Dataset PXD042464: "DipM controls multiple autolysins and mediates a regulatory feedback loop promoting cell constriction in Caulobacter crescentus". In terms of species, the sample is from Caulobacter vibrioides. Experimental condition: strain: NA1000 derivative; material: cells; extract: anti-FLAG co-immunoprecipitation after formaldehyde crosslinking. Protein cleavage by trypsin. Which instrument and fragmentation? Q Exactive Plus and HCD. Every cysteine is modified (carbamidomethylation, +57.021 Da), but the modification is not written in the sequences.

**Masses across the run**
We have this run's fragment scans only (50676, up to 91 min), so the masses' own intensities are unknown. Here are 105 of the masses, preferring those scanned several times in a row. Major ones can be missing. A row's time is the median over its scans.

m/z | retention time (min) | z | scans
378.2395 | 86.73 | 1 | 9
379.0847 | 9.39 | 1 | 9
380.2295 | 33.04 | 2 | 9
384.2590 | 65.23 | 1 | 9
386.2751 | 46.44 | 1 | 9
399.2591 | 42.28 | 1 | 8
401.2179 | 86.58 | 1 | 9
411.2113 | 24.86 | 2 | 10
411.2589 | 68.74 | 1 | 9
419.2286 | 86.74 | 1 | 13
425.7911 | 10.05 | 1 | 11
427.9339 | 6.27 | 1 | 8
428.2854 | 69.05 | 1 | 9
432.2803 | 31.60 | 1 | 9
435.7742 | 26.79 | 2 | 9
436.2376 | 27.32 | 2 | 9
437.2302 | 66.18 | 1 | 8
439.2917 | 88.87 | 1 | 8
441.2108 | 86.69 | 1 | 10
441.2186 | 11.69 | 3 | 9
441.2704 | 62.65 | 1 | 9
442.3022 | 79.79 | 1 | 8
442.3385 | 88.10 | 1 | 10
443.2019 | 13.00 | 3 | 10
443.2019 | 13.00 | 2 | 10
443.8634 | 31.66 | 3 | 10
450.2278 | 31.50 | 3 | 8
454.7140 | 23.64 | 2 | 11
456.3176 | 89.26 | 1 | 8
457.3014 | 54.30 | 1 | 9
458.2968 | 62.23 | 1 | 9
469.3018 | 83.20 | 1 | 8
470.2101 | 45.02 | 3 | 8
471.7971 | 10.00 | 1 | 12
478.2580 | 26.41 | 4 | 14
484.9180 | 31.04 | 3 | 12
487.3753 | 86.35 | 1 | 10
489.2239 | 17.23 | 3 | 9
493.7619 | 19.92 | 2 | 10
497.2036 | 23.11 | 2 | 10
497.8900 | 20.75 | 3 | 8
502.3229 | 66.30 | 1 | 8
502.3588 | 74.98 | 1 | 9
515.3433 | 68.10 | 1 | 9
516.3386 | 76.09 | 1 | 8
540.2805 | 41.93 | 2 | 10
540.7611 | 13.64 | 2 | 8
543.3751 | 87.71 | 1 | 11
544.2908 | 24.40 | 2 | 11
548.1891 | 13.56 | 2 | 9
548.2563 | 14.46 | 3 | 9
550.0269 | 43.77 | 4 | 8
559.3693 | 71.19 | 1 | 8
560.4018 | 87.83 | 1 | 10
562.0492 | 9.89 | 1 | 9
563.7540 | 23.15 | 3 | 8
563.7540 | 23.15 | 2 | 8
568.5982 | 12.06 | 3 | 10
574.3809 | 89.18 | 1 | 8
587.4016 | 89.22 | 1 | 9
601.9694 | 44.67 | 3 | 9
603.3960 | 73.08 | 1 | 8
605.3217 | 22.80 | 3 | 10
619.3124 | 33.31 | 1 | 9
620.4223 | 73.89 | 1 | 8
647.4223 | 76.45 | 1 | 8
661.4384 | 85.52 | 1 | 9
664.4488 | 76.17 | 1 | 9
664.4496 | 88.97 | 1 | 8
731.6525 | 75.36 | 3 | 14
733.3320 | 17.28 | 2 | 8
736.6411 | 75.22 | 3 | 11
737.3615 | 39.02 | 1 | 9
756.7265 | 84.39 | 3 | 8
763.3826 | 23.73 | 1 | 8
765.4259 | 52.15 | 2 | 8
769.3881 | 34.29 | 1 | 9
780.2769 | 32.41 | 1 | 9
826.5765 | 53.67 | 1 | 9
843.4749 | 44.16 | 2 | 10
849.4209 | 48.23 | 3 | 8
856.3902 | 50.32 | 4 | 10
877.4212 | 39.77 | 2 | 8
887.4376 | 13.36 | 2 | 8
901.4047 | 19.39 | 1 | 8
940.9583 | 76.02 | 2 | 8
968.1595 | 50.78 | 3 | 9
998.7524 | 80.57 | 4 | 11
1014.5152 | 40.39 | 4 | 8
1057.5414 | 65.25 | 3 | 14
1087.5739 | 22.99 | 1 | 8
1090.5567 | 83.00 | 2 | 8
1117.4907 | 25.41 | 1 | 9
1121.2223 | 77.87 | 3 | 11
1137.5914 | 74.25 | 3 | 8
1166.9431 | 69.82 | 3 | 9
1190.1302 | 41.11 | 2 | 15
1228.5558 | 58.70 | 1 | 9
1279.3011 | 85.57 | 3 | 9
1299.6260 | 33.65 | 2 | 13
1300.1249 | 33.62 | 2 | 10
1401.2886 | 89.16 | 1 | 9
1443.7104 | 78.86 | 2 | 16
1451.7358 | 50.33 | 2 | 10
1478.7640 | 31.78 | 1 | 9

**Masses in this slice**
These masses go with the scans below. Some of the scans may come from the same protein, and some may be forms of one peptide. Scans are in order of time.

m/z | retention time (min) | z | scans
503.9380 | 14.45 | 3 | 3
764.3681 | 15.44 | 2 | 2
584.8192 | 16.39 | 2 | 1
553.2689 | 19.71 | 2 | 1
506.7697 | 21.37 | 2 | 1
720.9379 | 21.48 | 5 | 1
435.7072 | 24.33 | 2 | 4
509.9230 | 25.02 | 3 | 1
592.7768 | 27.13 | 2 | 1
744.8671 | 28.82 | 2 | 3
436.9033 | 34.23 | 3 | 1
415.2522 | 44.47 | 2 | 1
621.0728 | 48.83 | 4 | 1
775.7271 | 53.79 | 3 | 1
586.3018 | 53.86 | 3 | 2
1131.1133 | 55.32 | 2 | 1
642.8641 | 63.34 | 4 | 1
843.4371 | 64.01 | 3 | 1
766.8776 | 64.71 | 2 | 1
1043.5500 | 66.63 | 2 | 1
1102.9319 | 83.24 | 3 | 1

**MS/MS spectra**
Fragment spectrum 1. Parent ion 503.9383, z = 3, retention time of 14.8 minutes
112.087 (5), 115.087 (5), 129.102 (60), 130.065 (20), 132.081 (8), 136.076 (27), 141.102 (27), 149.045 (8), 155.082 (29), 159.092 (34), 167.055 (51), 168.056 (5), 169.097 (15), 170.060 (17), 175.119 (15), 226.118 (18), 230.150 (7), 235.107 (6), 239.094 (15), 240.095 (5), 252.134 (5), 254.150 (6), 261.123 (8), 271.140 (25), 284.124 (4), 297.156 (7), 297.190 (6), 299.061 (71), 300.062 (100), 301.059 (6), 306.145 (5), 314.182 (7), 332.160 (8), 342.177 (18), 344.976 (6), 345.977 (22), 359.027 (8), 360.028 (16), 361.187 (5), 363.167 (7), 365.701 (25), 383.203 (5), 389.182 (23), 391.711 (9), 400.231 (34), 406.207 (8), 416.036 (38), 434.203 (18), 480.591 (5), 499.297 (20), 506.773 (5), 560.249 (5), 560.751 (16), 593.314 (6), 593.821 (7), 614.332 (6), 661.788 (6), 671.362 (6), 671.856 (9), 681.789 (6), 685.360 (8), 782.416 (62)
Matched peaks: 175.119 is y1+, 400.231 is y4+, 499.297 is y5+, 614.332 is y6+, 685.360 is y7+, 782.416 is y8+, 391.711 is y8++, 593.314 is y12++, 671.362 is y14++, 169.097 is b2+, 226.118 is b3+, 383.203 is y4-NH3+, 141.102 is a2+, 254.150 is int PGV, 284.124 is int PAD, 297.190 is int KPA, 112.087 is imm. R-NH3, 593.821 is y12++ iso1
Rank 1: APGVSSTKPADVPAGR (secure)
Protein: YceI-family periplasmic protein (CCNA_03503, A0A0H3CBR8)

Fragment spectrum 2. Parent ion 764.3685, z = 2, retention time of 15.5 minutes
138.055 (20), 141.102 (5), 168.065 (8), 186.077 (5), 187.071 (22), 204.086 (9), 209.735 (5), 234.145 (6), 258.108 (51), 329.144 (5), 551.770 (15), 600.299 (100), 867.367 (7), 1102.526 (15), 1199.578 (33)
Matched peaks: 234.145 is y2+, 1102.526 is y11+, 551.770 is y11++, 1199.578 is y12+, 600.299 is y12++, 187.071 is b2+, 258.108 is b3+, 329.144 is b4+
Rank 1: DAAAPPASAQDAEVSK (probable)
Protein: TonB-dependent receptor (CCNA_00214, A0A0H3C421)

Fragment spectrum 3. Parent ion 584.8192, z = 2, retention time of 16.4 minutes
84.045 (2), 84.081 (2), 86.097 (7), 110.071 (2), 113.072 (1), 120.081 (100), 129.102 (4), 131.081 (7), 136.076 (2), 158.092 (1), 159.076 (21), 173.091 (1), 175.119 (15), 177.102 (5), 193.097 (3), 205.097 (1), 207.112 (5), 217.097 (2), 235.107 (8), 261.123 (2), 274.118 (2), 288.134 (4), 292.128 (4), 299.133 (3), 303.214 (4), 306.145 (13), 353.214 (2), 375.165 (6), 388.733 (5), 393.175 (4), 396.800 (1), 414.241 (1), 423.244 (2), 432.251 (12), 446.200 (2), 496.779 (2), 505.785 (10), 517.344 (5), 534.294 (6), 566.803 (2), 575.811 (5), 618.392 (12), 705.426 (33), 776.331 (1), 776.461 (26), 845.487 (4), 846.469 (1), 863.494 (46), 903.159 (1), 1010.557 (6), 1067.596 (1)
Matched peaks: 175.119 is y1+, 303.214 is y2+, 517.344 is y4+, 618.392 is y5+, 705.426 is y6+, 353.214 is y6++, 776.461 is y7+, 388.733 is y7++, 863.494 is y8+, 432.251 is y8++, 1010.557 is y9+, 505.785 is y9++, 534.294 is y10++, 159.076 is b2+, 306.145 is b3+, 393.175 is b4+, 158.092 is y1-NH3+, 845.487 is y8-H2O+, 846.469 is y8-NH3+, 423.244 is y8-H2O++, 496.779 is y9-H2O++, 288.134 is b3-H2O+, 375.165 is b4-H2O+, 446.200 is b5-H2O+, 131.081 is a2+, 575.811 is precursor-H2O++, 177.102 is int GF-CO, 205.097 is int GF, 207.112 is int FS-CO, 217.097 is int FS-H2O, 235.107 is int FS, 274.118 is int GFS-H2O, 292.128 is int GFS, 84.081 is imm. K-NH3, 86.097 is imm. L/I, 120.081 is imm. F
Rank 1: TGFSASTTIKR (secure)
Protein: YceI-family periplasmic protein (CCNA_03503, A0A0H3CBR8)

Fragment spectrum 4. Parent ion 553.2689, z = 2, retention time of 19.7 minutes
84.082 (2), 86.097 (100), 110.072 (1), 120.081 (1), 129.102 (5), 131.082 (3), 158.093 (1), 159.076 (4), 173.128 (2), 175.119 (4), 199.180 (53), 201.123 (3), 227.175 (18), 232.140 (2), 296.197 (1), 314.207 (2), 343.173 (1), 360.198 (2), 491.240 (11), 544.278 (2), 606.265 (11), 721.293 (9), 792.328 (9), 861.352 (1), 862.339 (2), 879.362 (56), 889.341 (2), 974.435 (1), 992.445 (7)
Matched peaks: 175.119 is y1+, 232.140 is y2+, 360.198 is y3+, 491.240 is y4+, 606.265 is y5+, 721.293 is y6+, 792.328 is y7+, 879.362 is y8+, 992.445 is y9+, 227.175 is b2+, 314.207 is b3+, 158.093 is y1-NH3+, 343.173 is y3-NH3+, 861.352 is y8-H2O+, 862.339 is y8-NH3+, 974.435 is y9-H2O+, 296.197 is b3-H2O+, 199.180 is a2+, 131.082 is int SA-CO, 159.076 is int SA, 173.128 is int LS-CO, 201.123 is int LS, 86.097 is imm. L/I
Rank 1: ILSADDMQGR (secure)
Protein: Aminopeptidase (CCNA_02588, A0A0H3CB14)

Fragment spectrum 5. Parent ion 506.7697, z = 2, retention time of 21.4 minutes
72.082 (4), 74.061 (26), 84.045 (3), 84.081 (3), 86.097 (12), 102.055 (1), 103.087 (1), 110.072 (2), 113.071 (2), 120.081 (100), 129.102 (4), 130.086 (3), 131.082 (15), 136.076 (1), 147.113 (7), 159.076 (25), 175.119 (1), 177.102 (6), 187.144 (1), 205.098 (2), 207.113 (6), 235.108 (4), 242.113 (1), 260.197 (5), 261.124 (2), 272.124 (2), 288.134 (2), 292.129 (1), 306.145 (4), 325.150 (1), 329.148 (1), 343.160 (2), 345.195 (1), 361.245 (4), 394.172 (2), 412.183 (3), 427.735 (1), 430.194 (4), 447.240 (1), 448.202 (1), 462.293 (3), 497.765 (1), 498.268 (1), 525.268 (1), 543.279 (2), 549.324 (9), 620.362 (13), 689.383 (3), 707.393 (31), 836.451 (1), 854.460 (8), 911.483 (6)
Compared with scan 3, the neutral mass is about 156.10 Da lighter. The peaks in common include that scan's b2+ and b3+. Moved by the same mass: scan 3's y2+ to 147.113 (y1+ here), y4+ to 361.245 (y3+ here), y5+ to 462.293 (y4+ here), y6+ to 549.324 (y5+ here), y7+ to 620.362 (y6+ here).
Matched peaks: 147.113 is y1+, 260.197 is y2+, 361.245 is y3+, 462.293 is y4+, 549.324 is y5+, 620.362 is y6+, 707.393 is y7+, 854.460 is y8+, 427.735 is y8++, 911.483 is y9+, 159.076 is b2+, 306.145 is b3+, 129.102 is y1-H2O+, 130.086 is y1-NH3+, 689.383 is y7-H2O+, 345.195 is y7-H2O++, 836.451 is y8-H2O+, 447.240 is y9-H2O++, 288.134 is b3-H2O+, 74.061 is a1+, 131.082 is a2+, 497.765 is precursor-H2O++, 177.102 is int GF-CO, 205.098 is int GF, 207.113 is int FS-CO, 235.108 is int FS, 292.129 is int GFS, 84.081 is imm. K-NH3, 86.097 is imm. L/I, 120.081 is imm. F, 498.268 is precursor-H2O++ iso1
Rank 1: TGFSASTTIK (secure)
Protein: YceI-family periplasmic protein (CCNA_03503, A0A0H3CBR8)

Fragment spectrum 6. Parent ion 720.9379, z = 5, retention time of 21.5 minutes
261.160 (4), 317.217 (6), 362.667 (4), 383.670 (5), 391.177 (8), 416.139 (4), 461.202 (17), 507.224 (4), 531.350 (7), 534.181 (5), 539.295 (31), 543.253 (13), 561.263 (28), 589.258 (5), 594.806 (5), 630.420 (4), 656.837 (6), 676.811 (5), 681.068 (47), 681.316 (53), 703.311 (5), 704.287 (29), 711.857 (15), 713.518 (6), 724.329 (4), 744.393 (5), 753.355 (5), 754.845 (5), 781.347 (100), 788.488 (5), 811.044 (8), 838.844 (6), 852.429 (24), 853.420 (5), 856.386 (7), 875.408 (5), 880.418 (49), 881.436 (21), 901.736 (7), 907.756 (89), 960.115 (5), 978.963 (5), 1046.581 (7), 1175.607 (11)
Matched peaks: 317.217 is y3+, 531.350 is y5+, 630.420 is y6+, 788.488 is y8+, 1046.581 is y10+, 1175.607 is y11+, 656.837 is y12++, 856.386 is y24+++, 875.408 is y25+++, 907.756 is y26+++, 561.263 is b5+, 724.329 is b6+, 362.667 is b6++, 781.347 is b7+, 391.177 is b7++, 880.418 is b8+, 754.845 is b14++, 711.857 is y14-H2O++, 543.253 is b5-H2O+, 681.316 is b13-H2O++, 753.355 is a7+
Rank 1: RTDSTYGVPGHAHEHEGEAEAGHEEESAVTIGLK (probable)
Protein: TonB-dependent receptor (CCNA_00214, A0A0H3C421)

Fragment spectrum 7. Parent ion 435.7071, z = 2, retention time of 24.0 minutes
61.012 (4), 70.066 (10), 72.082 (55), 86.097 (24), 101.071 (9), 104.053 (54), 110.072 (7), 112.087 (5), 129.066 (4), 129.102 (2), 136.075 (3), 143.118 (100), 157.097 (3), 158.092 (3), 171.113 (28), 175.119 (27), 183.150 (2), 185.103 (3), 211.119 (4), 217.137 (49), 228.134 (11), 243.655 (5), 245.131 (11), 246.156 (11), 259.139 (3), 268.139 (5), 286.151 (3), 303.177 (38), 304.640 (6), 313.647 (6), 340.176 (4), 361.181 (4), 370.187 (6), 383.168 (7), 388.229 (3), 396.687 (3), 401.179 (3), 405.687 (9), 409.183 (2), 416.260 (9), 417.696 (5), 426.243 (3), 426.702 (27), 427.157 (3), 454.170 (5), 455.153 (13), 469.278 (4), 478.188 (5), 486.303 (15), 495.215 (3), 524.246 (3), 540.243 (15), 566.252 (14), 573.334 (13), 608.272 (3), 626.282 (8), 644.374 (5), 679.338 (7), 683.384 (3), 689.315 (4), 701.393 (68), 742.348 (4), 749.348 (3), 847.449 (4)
Matched peaks: none made
Rank 1: none found

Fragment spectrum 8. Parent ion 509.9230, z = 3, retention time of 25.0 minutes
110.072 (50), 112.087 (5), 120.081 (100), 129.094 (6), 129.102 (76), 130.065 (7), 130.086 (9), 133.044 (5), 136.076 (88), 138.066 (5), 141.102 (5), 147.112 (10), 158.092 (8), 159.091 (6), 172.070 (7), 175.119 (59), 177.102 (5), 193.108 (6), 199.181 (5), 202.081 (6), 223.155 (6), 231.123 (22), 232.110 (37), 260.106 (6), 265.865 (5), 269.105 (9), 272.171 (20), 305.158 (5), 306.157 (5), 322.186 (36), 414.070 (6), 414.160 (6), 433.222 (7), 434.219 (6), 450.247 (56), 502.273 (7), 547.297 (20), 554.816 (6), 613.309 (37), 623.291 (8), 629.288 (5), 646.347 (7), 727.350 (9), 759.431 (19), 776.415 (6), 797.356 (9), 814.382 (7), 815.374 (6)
Matched peaks: 175.119 is y1+, 322.186 is y2+, 450.247 is y3+, 613.309 is y4+, 727.350 is y5+, 814.382 is y6+, 158.092 is y1-NH3+, 305.158 is y2-NH3+, 433.222 is y3-NH3+, 797.356 is y6-NH3+, 202.081 is int SN, 269.105 is int HM, 110.072 is imm. H, 112.087 is imm. R-NH3, 120.081 is imm. F, 136.076 is imm. Y
Rank 1: IKHMGFSNYQFR (secure)
Protein: YceI-family periplasmic protein (CCNA_03503, A0A0H3CBR8)

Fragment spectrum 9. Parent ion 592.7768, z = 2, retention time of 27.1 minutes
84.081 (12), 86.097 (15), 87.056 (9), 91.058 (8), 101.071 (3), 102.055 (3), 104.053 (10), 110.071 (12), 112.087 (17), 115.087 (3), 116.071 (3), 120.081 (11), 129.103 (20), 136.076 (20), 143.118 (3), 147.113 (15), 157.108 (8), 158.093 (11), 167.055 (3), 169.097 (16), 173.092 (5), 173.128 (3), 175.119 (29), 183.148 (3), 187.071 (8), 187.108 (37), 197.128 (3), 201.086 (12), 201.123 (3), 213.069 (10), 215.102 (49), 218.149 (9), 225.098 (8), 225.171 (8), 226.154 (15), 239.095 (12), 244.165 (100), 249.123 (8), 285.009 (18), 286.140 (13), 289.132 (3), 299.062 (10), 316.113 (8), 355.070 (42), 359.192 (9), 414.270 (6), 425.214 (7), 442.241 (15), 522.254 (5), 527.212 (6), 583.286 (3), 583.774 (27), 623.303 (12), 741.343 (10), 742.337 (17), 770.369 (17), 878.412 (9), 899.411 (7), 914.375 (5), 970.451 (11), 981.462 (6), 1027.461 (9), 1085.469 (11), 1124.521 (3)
Matched peaks: 147.113 is y1+, 244.165 is y2+, 359.192 is y3+, 522.254 is y4+, 623.303 is y5+, 770.369 is y6+, 899.411 is y7+, 970.451 is y8+, 1085.469 is y9+, 215.102 is b2+, 286.140 is b3+, 129.103 is y1-H2O+, 226.154 is y2-H2O+, 187.108 is a2+, 583.774 is precursor-H2O++, 173.092 is int AE-CO, 187.071 is int DA, 201.086 is int AE, 249.123 is int FT, 316.113 is int DAE, 527.212 is int FTYD, 84.081 is imm. K-NH3, 102.055 is imm. E, 120.081 is imm. F, 136.076 is imm. Y
Rank 1: VDAEFTYDPK (secure)
Protein: YceI-family periplasmic protein (CCNA_03503, A0A0H3CBR8)

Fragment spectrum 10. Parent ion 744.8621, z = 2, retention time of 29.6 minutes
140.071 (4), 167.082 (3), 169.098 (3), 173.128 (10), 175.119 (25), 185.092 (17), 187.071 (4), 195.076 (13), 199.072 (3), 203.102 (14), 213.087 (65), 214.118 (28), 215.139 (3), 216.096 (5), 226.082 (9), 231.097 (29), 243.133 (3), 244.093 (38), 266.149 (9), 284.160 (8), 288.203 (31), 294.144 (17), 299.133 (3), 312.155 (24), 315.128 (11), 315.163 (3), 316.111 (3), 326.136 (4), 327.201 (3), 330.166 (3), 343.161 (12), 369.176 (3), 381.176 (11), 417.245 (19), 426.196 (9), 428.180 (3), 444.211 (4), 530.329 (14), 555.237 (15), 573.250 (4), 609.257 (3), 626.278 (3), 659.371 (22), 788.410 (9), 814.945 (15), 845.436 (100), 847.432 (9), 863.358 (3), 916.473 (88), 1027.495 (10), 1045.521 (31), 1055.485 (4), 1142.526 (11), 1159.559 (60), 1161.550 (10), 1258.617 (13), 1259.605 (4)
Matched peaks: 175.119 is y1+, 288.203 is y2+, 417.245 is y3+, 530.329 is y4+, 659.371 is y5+, 788.410 is y6+, 845.436 is y7+, 916.473 is y8+, 1045.521 is y9+, 1159.559 is y10+, 1258.617 is y11+, 231.097 is b2+, 330.166 is b3+, 444.211 is b4+, 573.250 is b5+, 1027.495 is y9-H2O+, 1142.526 is y10-NH3+, 213.087 is b2-H2O+, 312.155 is b3-H2O+, 426.196 is b4-H2O+, 555.237 is b5-H2O+, 626.278 is b6-H2O+, 203.102 is a2+, 187.071 is int GE, 214.118 is int VN, 215.139 is int EI-CO, 216.096 is int NE-CO, 226.082 is int NE-H2O, 243.133 is int EI, 244.093 is int NE, 315.128 is int NEA, 316.111 is int GEE, 343.161 is int VNE
Rank 1: ETVNEAGEEIELR (secure)
Protein: Chorismate synthase (aroC, B8H3W7)

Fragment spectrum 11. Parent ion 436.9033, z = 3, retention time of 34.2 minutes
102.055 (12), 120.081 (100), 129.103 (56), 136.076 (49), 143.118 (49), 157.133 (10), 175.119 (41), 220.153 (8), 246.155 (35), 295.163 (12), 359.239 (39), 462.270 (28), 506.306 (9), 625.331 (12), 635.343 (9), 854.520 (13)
Matched peaks: 175.119 is y1+, 246.155 is y2+, 359.239 is y3+, 506.306 is y4+, 635.343 is y5+, 462.270 is b4+, 143.118 is a2+, 102.055 is imm. E, 120.081 is imm. F, 136.076 is imm. Y
Rank 1: GLKYPDEFIAR (secure)
Protein: S-adenosylmethionine-dependent methyltransferase related protein (flmE, A0A0H3CB26)

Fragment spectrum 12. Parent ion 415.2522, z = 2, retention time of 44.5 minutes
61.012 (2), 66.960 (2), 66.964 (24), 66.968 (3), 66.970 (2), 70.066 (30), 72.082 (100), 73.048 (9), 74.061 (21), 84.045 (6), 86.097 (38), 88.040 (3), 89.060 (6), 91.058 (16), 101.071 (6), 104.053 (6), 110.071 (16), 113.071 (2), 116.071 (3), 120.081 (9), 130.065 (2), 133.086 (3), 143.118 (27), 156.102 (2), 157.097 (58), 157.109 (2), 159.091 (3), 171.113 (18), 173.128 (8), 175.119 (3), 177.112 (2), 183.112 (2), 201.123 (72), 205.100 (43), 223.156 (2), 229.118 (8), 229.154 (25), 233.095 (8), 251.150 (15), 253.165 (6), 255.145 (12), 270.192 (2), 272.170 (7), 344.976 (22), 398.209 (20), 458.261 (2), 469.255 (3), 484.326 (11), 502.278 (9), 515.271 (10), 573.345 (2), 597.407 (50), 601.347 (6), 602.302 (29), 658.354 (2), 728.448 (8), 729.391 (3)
Matched peaks: none made
Rank 1: unknown

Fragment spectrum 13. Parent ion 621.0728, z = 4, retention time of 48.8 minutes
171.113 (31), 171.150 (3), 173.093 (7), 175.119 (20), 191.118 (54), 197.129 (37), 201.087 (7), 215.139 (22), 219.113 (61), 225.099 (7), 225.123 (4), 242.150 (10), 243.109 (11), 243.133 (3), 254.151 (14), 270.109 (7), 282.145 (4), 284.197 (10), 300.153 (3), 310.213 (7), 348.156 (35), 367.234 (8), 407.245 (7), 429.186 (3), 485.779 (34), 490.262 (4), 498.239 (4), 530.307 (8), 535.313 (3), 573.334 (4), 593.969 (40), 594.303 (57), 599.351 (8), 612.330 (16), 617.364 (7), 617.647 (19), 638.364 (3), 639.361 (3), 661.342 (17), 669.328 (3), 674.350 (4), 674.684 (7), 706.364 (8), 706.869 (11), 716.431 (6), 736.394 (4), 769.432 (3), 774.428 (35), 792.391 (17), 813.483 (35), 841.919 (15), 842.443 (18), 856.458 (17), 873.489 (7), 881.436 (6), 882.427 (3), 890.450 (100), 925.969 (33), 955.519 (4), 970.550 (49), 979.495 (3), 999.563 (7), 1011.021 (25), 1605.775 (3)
Matched peaks: 175.119 is y1+, 638.364 is y5+, 842.443 is y7+, 490.262 is y8++, 706.364 is y11++, 792.391 is y13++, 841.919 is y14++, 890.450 is y15++, 593.969 is y15+++, 925.969 is y16++, 617.647 is y16+++, 1011.021 is y18++, 674.350 is y18+++, 219.113 is b2+, 348.156 is b3+, 955.519 is b10+, 881.436 is y15-H2O++, 191.118 is a2+, 171.113 is int IG, 197.129 is int PV, 201.087 is int AE, 215.139 is int EI-CO, 225.123 is int EI-H2O, 242.150 is int GLA, 243.133 is int EI, 254.151 is int PVG, 282.145 is int EIG-H2O, 284.197 is int IGL, 300.153 is int EIG, 429.186 is int HGFS, 594.303 is y15+++ iso1, 674.684 is y18+++ iso1, 706.869 is y11++ iso1
Rank 1: FAEIGLAPVGDRFEHGFSFTKR (secure)
Protein: Aminopeptidase (CCNA_02588, A0A0H3CB14)
Further peaks fit a co-eluting peptide: ATVPVLMLNAGR [z=2] - 173.093 is b2+, 530.307 is y5+, 661.342 is y6+, 774.428 is y7+, 970.550 is y9+

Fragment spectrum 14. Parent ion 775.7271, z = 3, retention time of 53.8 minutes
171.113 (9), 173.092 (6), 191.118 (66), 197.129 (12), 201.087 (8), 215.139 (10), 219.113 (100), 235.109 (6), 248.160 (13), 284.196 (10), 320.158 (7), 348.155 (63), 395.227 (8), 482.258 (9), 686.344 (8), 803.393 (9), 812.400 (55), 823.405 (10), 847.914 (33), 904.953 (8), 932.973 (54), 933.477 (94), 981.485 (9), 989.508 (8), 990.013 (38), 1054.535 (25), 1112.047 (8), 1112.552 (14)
Against scan 13, this peptide measures about 156.10 Da lighter. Recurring here: scan 13's b2+ and b3+. Moved by the same mass, divided by the ion's charge: scan 13's y5+ to 482.258 (y4+ here), y7+ to 686.344 (y6+ here), y15++ to 812.400 (y14++ here), y16++ to 847.914 (y15++ here), y18++ to 932.973 (y17++ here).
Matched peaks: 248.160 is y2+, 395.227 is y3+, 482.258 is y4+, 686.344 is y6+, 823.405 is y7+, 812.400 is y14++, 847.914 is y15++, 932.973 is y17++, 989.508 is y18++, 219.113 is b2+, 348.155 is b3+, 803.393 is y14-H2O++, 191.118 is a2+, 320.158 is a3+, 171.113 is int IG, 173.092 is int AE-CO, 197.129 is int PV, 201.087 is int AE, 235.109 is int FS, 284.196 is int IGL, 933.477 is y17++ iso1
Rank 1: FAEIGLAPVGDRFEHGFSFTK (secure)
Protein: Aminopeptidase (CCNA_02588, A0A0H3CB14)

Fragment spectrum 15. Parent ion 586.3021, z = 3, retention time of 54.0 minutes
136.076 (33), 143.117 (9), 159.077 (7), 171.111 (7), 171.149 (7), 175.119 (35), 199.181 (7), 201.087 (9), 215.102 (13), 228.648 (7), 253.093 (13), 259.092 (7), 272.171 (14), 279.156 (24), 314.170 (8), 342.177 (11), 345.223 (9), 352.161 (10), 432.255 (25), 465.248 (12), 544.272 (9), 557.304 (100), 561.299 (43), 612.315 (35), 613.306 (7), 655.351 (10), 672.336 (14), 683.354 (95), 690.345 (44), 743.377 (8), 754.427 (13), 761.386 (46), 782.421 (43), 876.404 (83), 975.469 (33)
Matched peaks: 175.119 is y1+, 345.223 is y3+, 432.255 is y4+, 561.299 is y5+, 690.345 is y6+, 761.386 is y7+, 876.404 is y8+, 975.469 is y9+, 253.093 is b2+, 352.161 is b3+, 465.248 is b4+, 612.315 is b5+, 683.354 is b6+, 342.177 is b6++, 782.421 is b7+, 544.272 is y5-NH3+, 672.336 is y6-H2O+, 743.377 is y7-H2O+, 754.427 is a7+, 143.117 is int AV-CO, 171.111 is int AV, 201.087 is int AE, 215.102 is int DV, 259.092 is int EE, 314.170 is int VVD
Rank 1: HDVLFAVVDAEESGLR (secure)
Protein: Aminopeptidase (CCNA_02588, A0A0H3CB14)

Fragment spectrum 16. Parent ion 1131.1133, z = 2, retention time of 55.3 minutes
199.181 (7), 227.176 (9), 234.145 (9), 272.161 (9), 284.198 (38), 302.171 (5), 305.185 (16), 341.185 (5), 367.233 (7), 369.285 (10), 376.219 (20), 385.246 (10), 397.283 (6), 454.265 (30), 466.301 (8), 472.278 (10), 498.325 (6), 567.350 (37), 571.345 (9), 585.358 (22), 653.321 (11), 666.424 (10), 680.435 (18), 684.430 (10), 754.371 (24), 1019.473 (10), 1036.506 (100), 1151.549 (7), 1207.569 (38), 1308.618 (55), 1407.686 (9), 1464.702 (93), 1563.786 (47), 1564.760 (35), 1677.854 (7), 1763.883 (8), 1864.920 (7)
Matched peaks: 234.145 is y2+, 305.185 is y3+, 376.219 is y4+, 653.321 is y6+, 754.371 is y7+, 1036.506 is y10+, 1207.569 is y12+, 1308.618 is y13+, 1407.686 is y14+, 1464.702 is y15+, 1563.786 is y16+, 1763.883 is y18+, 1864.920 is y19+, 227.176 is b2+, 284.198 is b3+, 397.283 is b4+, 498.325 is b5+, 585.358 is b6+, 1019.473 is y10-NH3+, 567.350 is b6-H2O+, 680.435 is b7-H2O+, 199.181 is a2+, 369.285 is a4+, 272.161 is int GIT, 302.171 is int ITS, 385.246 is int IGIT
Rank 1: IIGITSIVGVTGNPGQTNYAASK (secure)
Protein: 3-oxoacyl-[acyl-carrier-protein] reductase (CCNA_01747, A0A0H3C8Q3)

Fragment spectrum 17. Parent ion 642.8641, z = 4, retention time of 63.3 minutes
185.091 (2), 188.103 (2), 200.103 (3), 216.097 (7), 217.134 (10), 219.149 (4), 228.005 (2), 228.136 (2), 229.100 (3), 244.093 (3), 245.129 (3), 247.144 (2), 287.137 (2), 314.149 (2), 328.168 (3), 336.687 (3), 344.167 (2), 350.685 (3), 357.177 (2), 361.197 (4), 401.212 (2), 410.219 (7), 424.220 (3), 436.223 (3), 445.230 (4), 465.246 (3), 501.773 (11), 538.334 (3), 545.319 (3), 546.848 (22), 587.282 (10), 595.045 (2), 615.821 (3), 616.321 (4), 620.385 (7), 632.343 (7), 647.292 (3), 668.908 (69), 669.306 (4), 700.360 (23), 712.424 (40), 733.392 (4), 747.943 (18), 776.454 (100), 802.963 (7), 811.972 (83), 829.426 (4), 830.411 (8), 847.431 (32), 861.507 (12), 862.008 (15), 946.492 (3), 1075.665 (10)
Matched peaks: 546.848 is y9++, 620.385 is y10++, 668.908 is y11++, 712.424 is y12++, 747.943 is y13++, 776.454 is y14++, 811.972 is y15++, 861.507 is y16++, 216.097 is b2+, 587.282 is b5+, 700.360 is b6+, 350.685 is b6++, 847.431 is b7+, 424.220 is b7++, 946.492 is b8+, 287.137 is y2-NH3+, 1075.665 is y9-NH3+, 538.334 is y9-NH3++, 802.963 is y15-H2O++, 829.426 is b7-H2O+, 830.411 is b7-NH3+, 188.103 is a2+, 185.091 is int SP, 200.103 is int AGA, 217.134 is int PF-CO, 219.149 is int FV-CO, 228.136 is int VAG, 244.093 is int NE, 245.129 is int PF, 247.144 is int FV, 357.177 is int NEL, 862.008 is y16++ iso1
Rank 1: NTKNELFVAGASPFPVLRPILER (secure)
Protein: Aminopeptidase (CCNA_02588, A0A0H3CB14)

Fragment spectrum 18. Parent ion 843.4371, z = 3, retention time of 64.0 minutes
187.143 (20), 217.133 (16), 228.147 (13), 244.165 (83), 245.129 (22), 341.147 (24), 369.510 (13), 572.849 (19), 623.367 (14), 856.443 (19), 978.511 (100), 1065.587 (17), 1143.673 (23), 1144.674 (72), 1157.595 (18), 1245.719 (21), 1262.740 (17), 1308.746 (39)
Matched peaks: 244.165 is y2+, 1308.746 is y12+, 856.443 is y15++, 978.511 is y17++, 1157.595 is y21++, 187.143 is a2+, 217.133 is int PF-CO, 245.129 is int PF
Rank 1: LTGGPFPFWGCPPKDALTTLQPK (uncertain)
Protein: Molybdopterin-guanine dinucleotide biosynthesis protein A (CCNA_02098, A0A0H3C9I1), if the peptide is right

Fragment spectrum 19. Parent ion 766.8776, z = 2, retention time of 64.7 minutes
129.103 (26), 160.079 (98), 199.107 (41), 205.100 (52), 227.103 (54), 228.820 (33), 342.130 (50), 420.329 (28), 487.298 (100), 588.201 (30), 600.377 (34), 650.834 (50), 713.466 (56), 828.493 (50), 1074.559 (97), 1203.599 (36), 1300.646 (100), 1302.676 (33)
Matched peaks: 487.298 is y5+, 600.377 is y6+, 713.466 is y7+, 828.493 is y8+, 1074.559 is y10+, 1203.599 is y11+, 1300.646 is y12+, 650.834 is y12++, 205.100 is a2+, 199.107 is int TP, 227.103 is int PE, 342.130 is int PED
Rank 1: MTPEDMDLLAALGR (secure)
Protein: protein-glutamate O-methyltransferase (CCNA_03586, A0A0H3CBZ1)

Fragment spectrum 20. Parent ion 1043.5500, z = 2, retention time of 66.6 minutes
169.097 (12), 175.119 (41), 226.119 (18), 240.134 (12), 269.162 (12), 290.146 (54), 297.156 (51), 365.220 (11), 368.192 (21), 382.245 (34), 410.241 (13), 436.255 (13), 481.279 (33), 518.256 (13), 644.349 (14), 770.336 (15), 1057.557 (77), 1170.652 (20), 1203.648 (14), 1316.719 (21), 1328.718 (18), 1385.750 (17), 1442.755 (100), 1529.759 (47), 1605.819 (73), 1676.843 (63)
Matched peaks: 175.119 is y1+, 290.146 is y2+, 518.256 is y4+, 1057.557 is y10+, 1170.652 is y11+, 1328.718 is y13+, 1385.750 is y14+, 1442.755 is y15+, 1605.819 is y16+, 1676.843 is y17+, 226.119 is b3+, 297.156 is b4+, 410.241 is b5+, 481.279 is b6+, 644.349 is b7+, 269.162 is a4+, 382.245 is a5+, 169.097 is int PA, 240.134 is int PAA
Rank 1: GPAALAYGGSAIGGVVNIIDDR (secure)
Protein: TonB-dependent receptor (CCNA_00214, A0A0H3C421)

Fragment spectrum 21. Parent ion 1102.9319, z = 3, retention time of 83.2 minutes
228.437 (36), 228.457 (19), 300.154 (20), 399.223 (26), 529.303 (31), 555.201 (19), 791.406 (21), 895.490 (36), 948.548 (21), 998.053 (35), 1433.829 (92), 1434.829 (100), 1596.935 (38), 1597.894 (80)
Matched peaks: 529.303 is y5+, 895.490 is y9+, 1433.829 is y14+, 998.053 is y19++, 300.154 is int ADL, 399.223 is int LEGV, 1434.829 is y14+ iso1
Rank 1: ALTDADLEGVEVVVAEVYPSLLKPTPAPGEVK (uncertain)
Protein: Molybdopterin-guanine dinucleotide biosynthesis protein A (CCNA_02098, A0A0H3C9I1), if the peptide is right

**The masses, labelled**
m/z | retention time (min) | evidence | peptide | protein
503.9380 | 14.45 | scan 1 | APGVSSTKPADVPAGR | YceI-family periplasmic protein (A0A0H3CBR8)
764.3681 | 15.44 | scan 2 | DAAAPPASAQDAEVSK | TonB-dependent receptor (A0A0H3C421)
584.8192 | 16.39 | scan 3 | TGFSASTTIKR | YceI-family periplasmic protein (A0A0H3CBR8)
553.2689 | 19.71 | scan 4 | ILSADDMQGR | Aminopeptidase (A0A0H3CB14)
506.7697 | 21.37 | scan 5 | TGFSASTTIK | YceI-family periplasmic protein (A0A0H3CBR8)
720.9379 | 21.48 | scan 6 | RTDSTYGVPGHAHEHEGEAEAGHEEESAVTIGLK | TonB-dependent receptor (A0A0H3C421)
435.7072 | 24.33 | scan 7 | not assigned | -
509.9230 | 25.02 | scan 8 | IKHMGFSNYQFR | YceI-family periplasmic protein (A0A0H3CBR8)
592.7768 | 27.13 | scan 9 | VDAEFTYDPK | YceI-family periplasmic protein (A0A0H3CBR8)
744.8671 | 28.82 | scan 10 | ETVNEAGEEIELR | aroC
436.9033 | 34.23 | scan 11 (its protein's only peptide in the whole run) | GLKYPDEFIAR | flmE (rests on one peptide)
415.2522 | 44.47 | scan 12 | not assigned | -
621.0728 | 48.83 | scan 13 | FAEIGLAPVGDRFEHGFSFTKR | Aminopeptidase (A0A0H3CB14)
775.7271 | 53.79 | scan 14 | FAEIGLAPVGDRFEHGFSFTK | Aminopeptidase (A0A0H3CB14)
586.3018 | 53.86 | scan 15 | HDVLFAVVDAEESGLR | Aminopeptidase (A0A0H3CB14)
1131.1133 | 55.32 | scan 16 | IIGITSIVGVTGNPGQTNYAASK | 3-oxoacyl-[acyl-carrier-protein] reductase (A0A0H3C8Q3)
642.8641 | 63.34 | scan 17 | NTKNELFVAGASPFPVLRPILER | Aminopeptidase (A0A0H3CB14)
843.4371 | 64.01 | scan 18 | LTGGPFPFWGCPPKDALTTLQPK (uncertain) | Molybdopterin-guanine dinucleotide biosynthesis protein A (A0A0H3C9I1), if the peptide is right
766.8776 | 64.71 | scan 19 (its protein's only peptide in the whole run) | MTPEDMDLLAALGR | protein-glutamate O-methyltransferase (A0A0H3CBZ1) (rests on one peptide)
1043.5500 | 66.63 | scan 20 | GPAALAYGGSAIGGVVNIIDDR | TonB-dependent receptor (A0A0H3C421)
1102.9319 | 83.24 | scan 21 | ALTDADLEGVEVVVAEVYPSLLKPTPAPGEVK (uncertain) | Molybdopterin-guanine dinucleotide biosynthesis protein A (A0A0H3C9I1), if the peptide is right

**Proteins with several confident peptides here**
- Scans 1, 3, 5, 8 and 9: 5 peptides of YceI-family periplasmic protein (CCNA_03503, A0A0H3CBR8). These scans cover residues 28-43, 57-68, 72-81 and 176-186 of its 213 residues.
- Scans 2, 6 and 20: 3 peptides of TonB-dependent receptor (CCNA_00214, A0A0H3C421). These scans cover residues 25-40, 143-164 and 271-304 of its 681 residues.
- Scans 4, 13, 14, 15 and 17: 5 peptides of Aminopeptidase (CCNA_02588, A0A0H3CB14). These scans cover residues 36-45, 63-84, 151-166 and 194-216 of its 309 residues.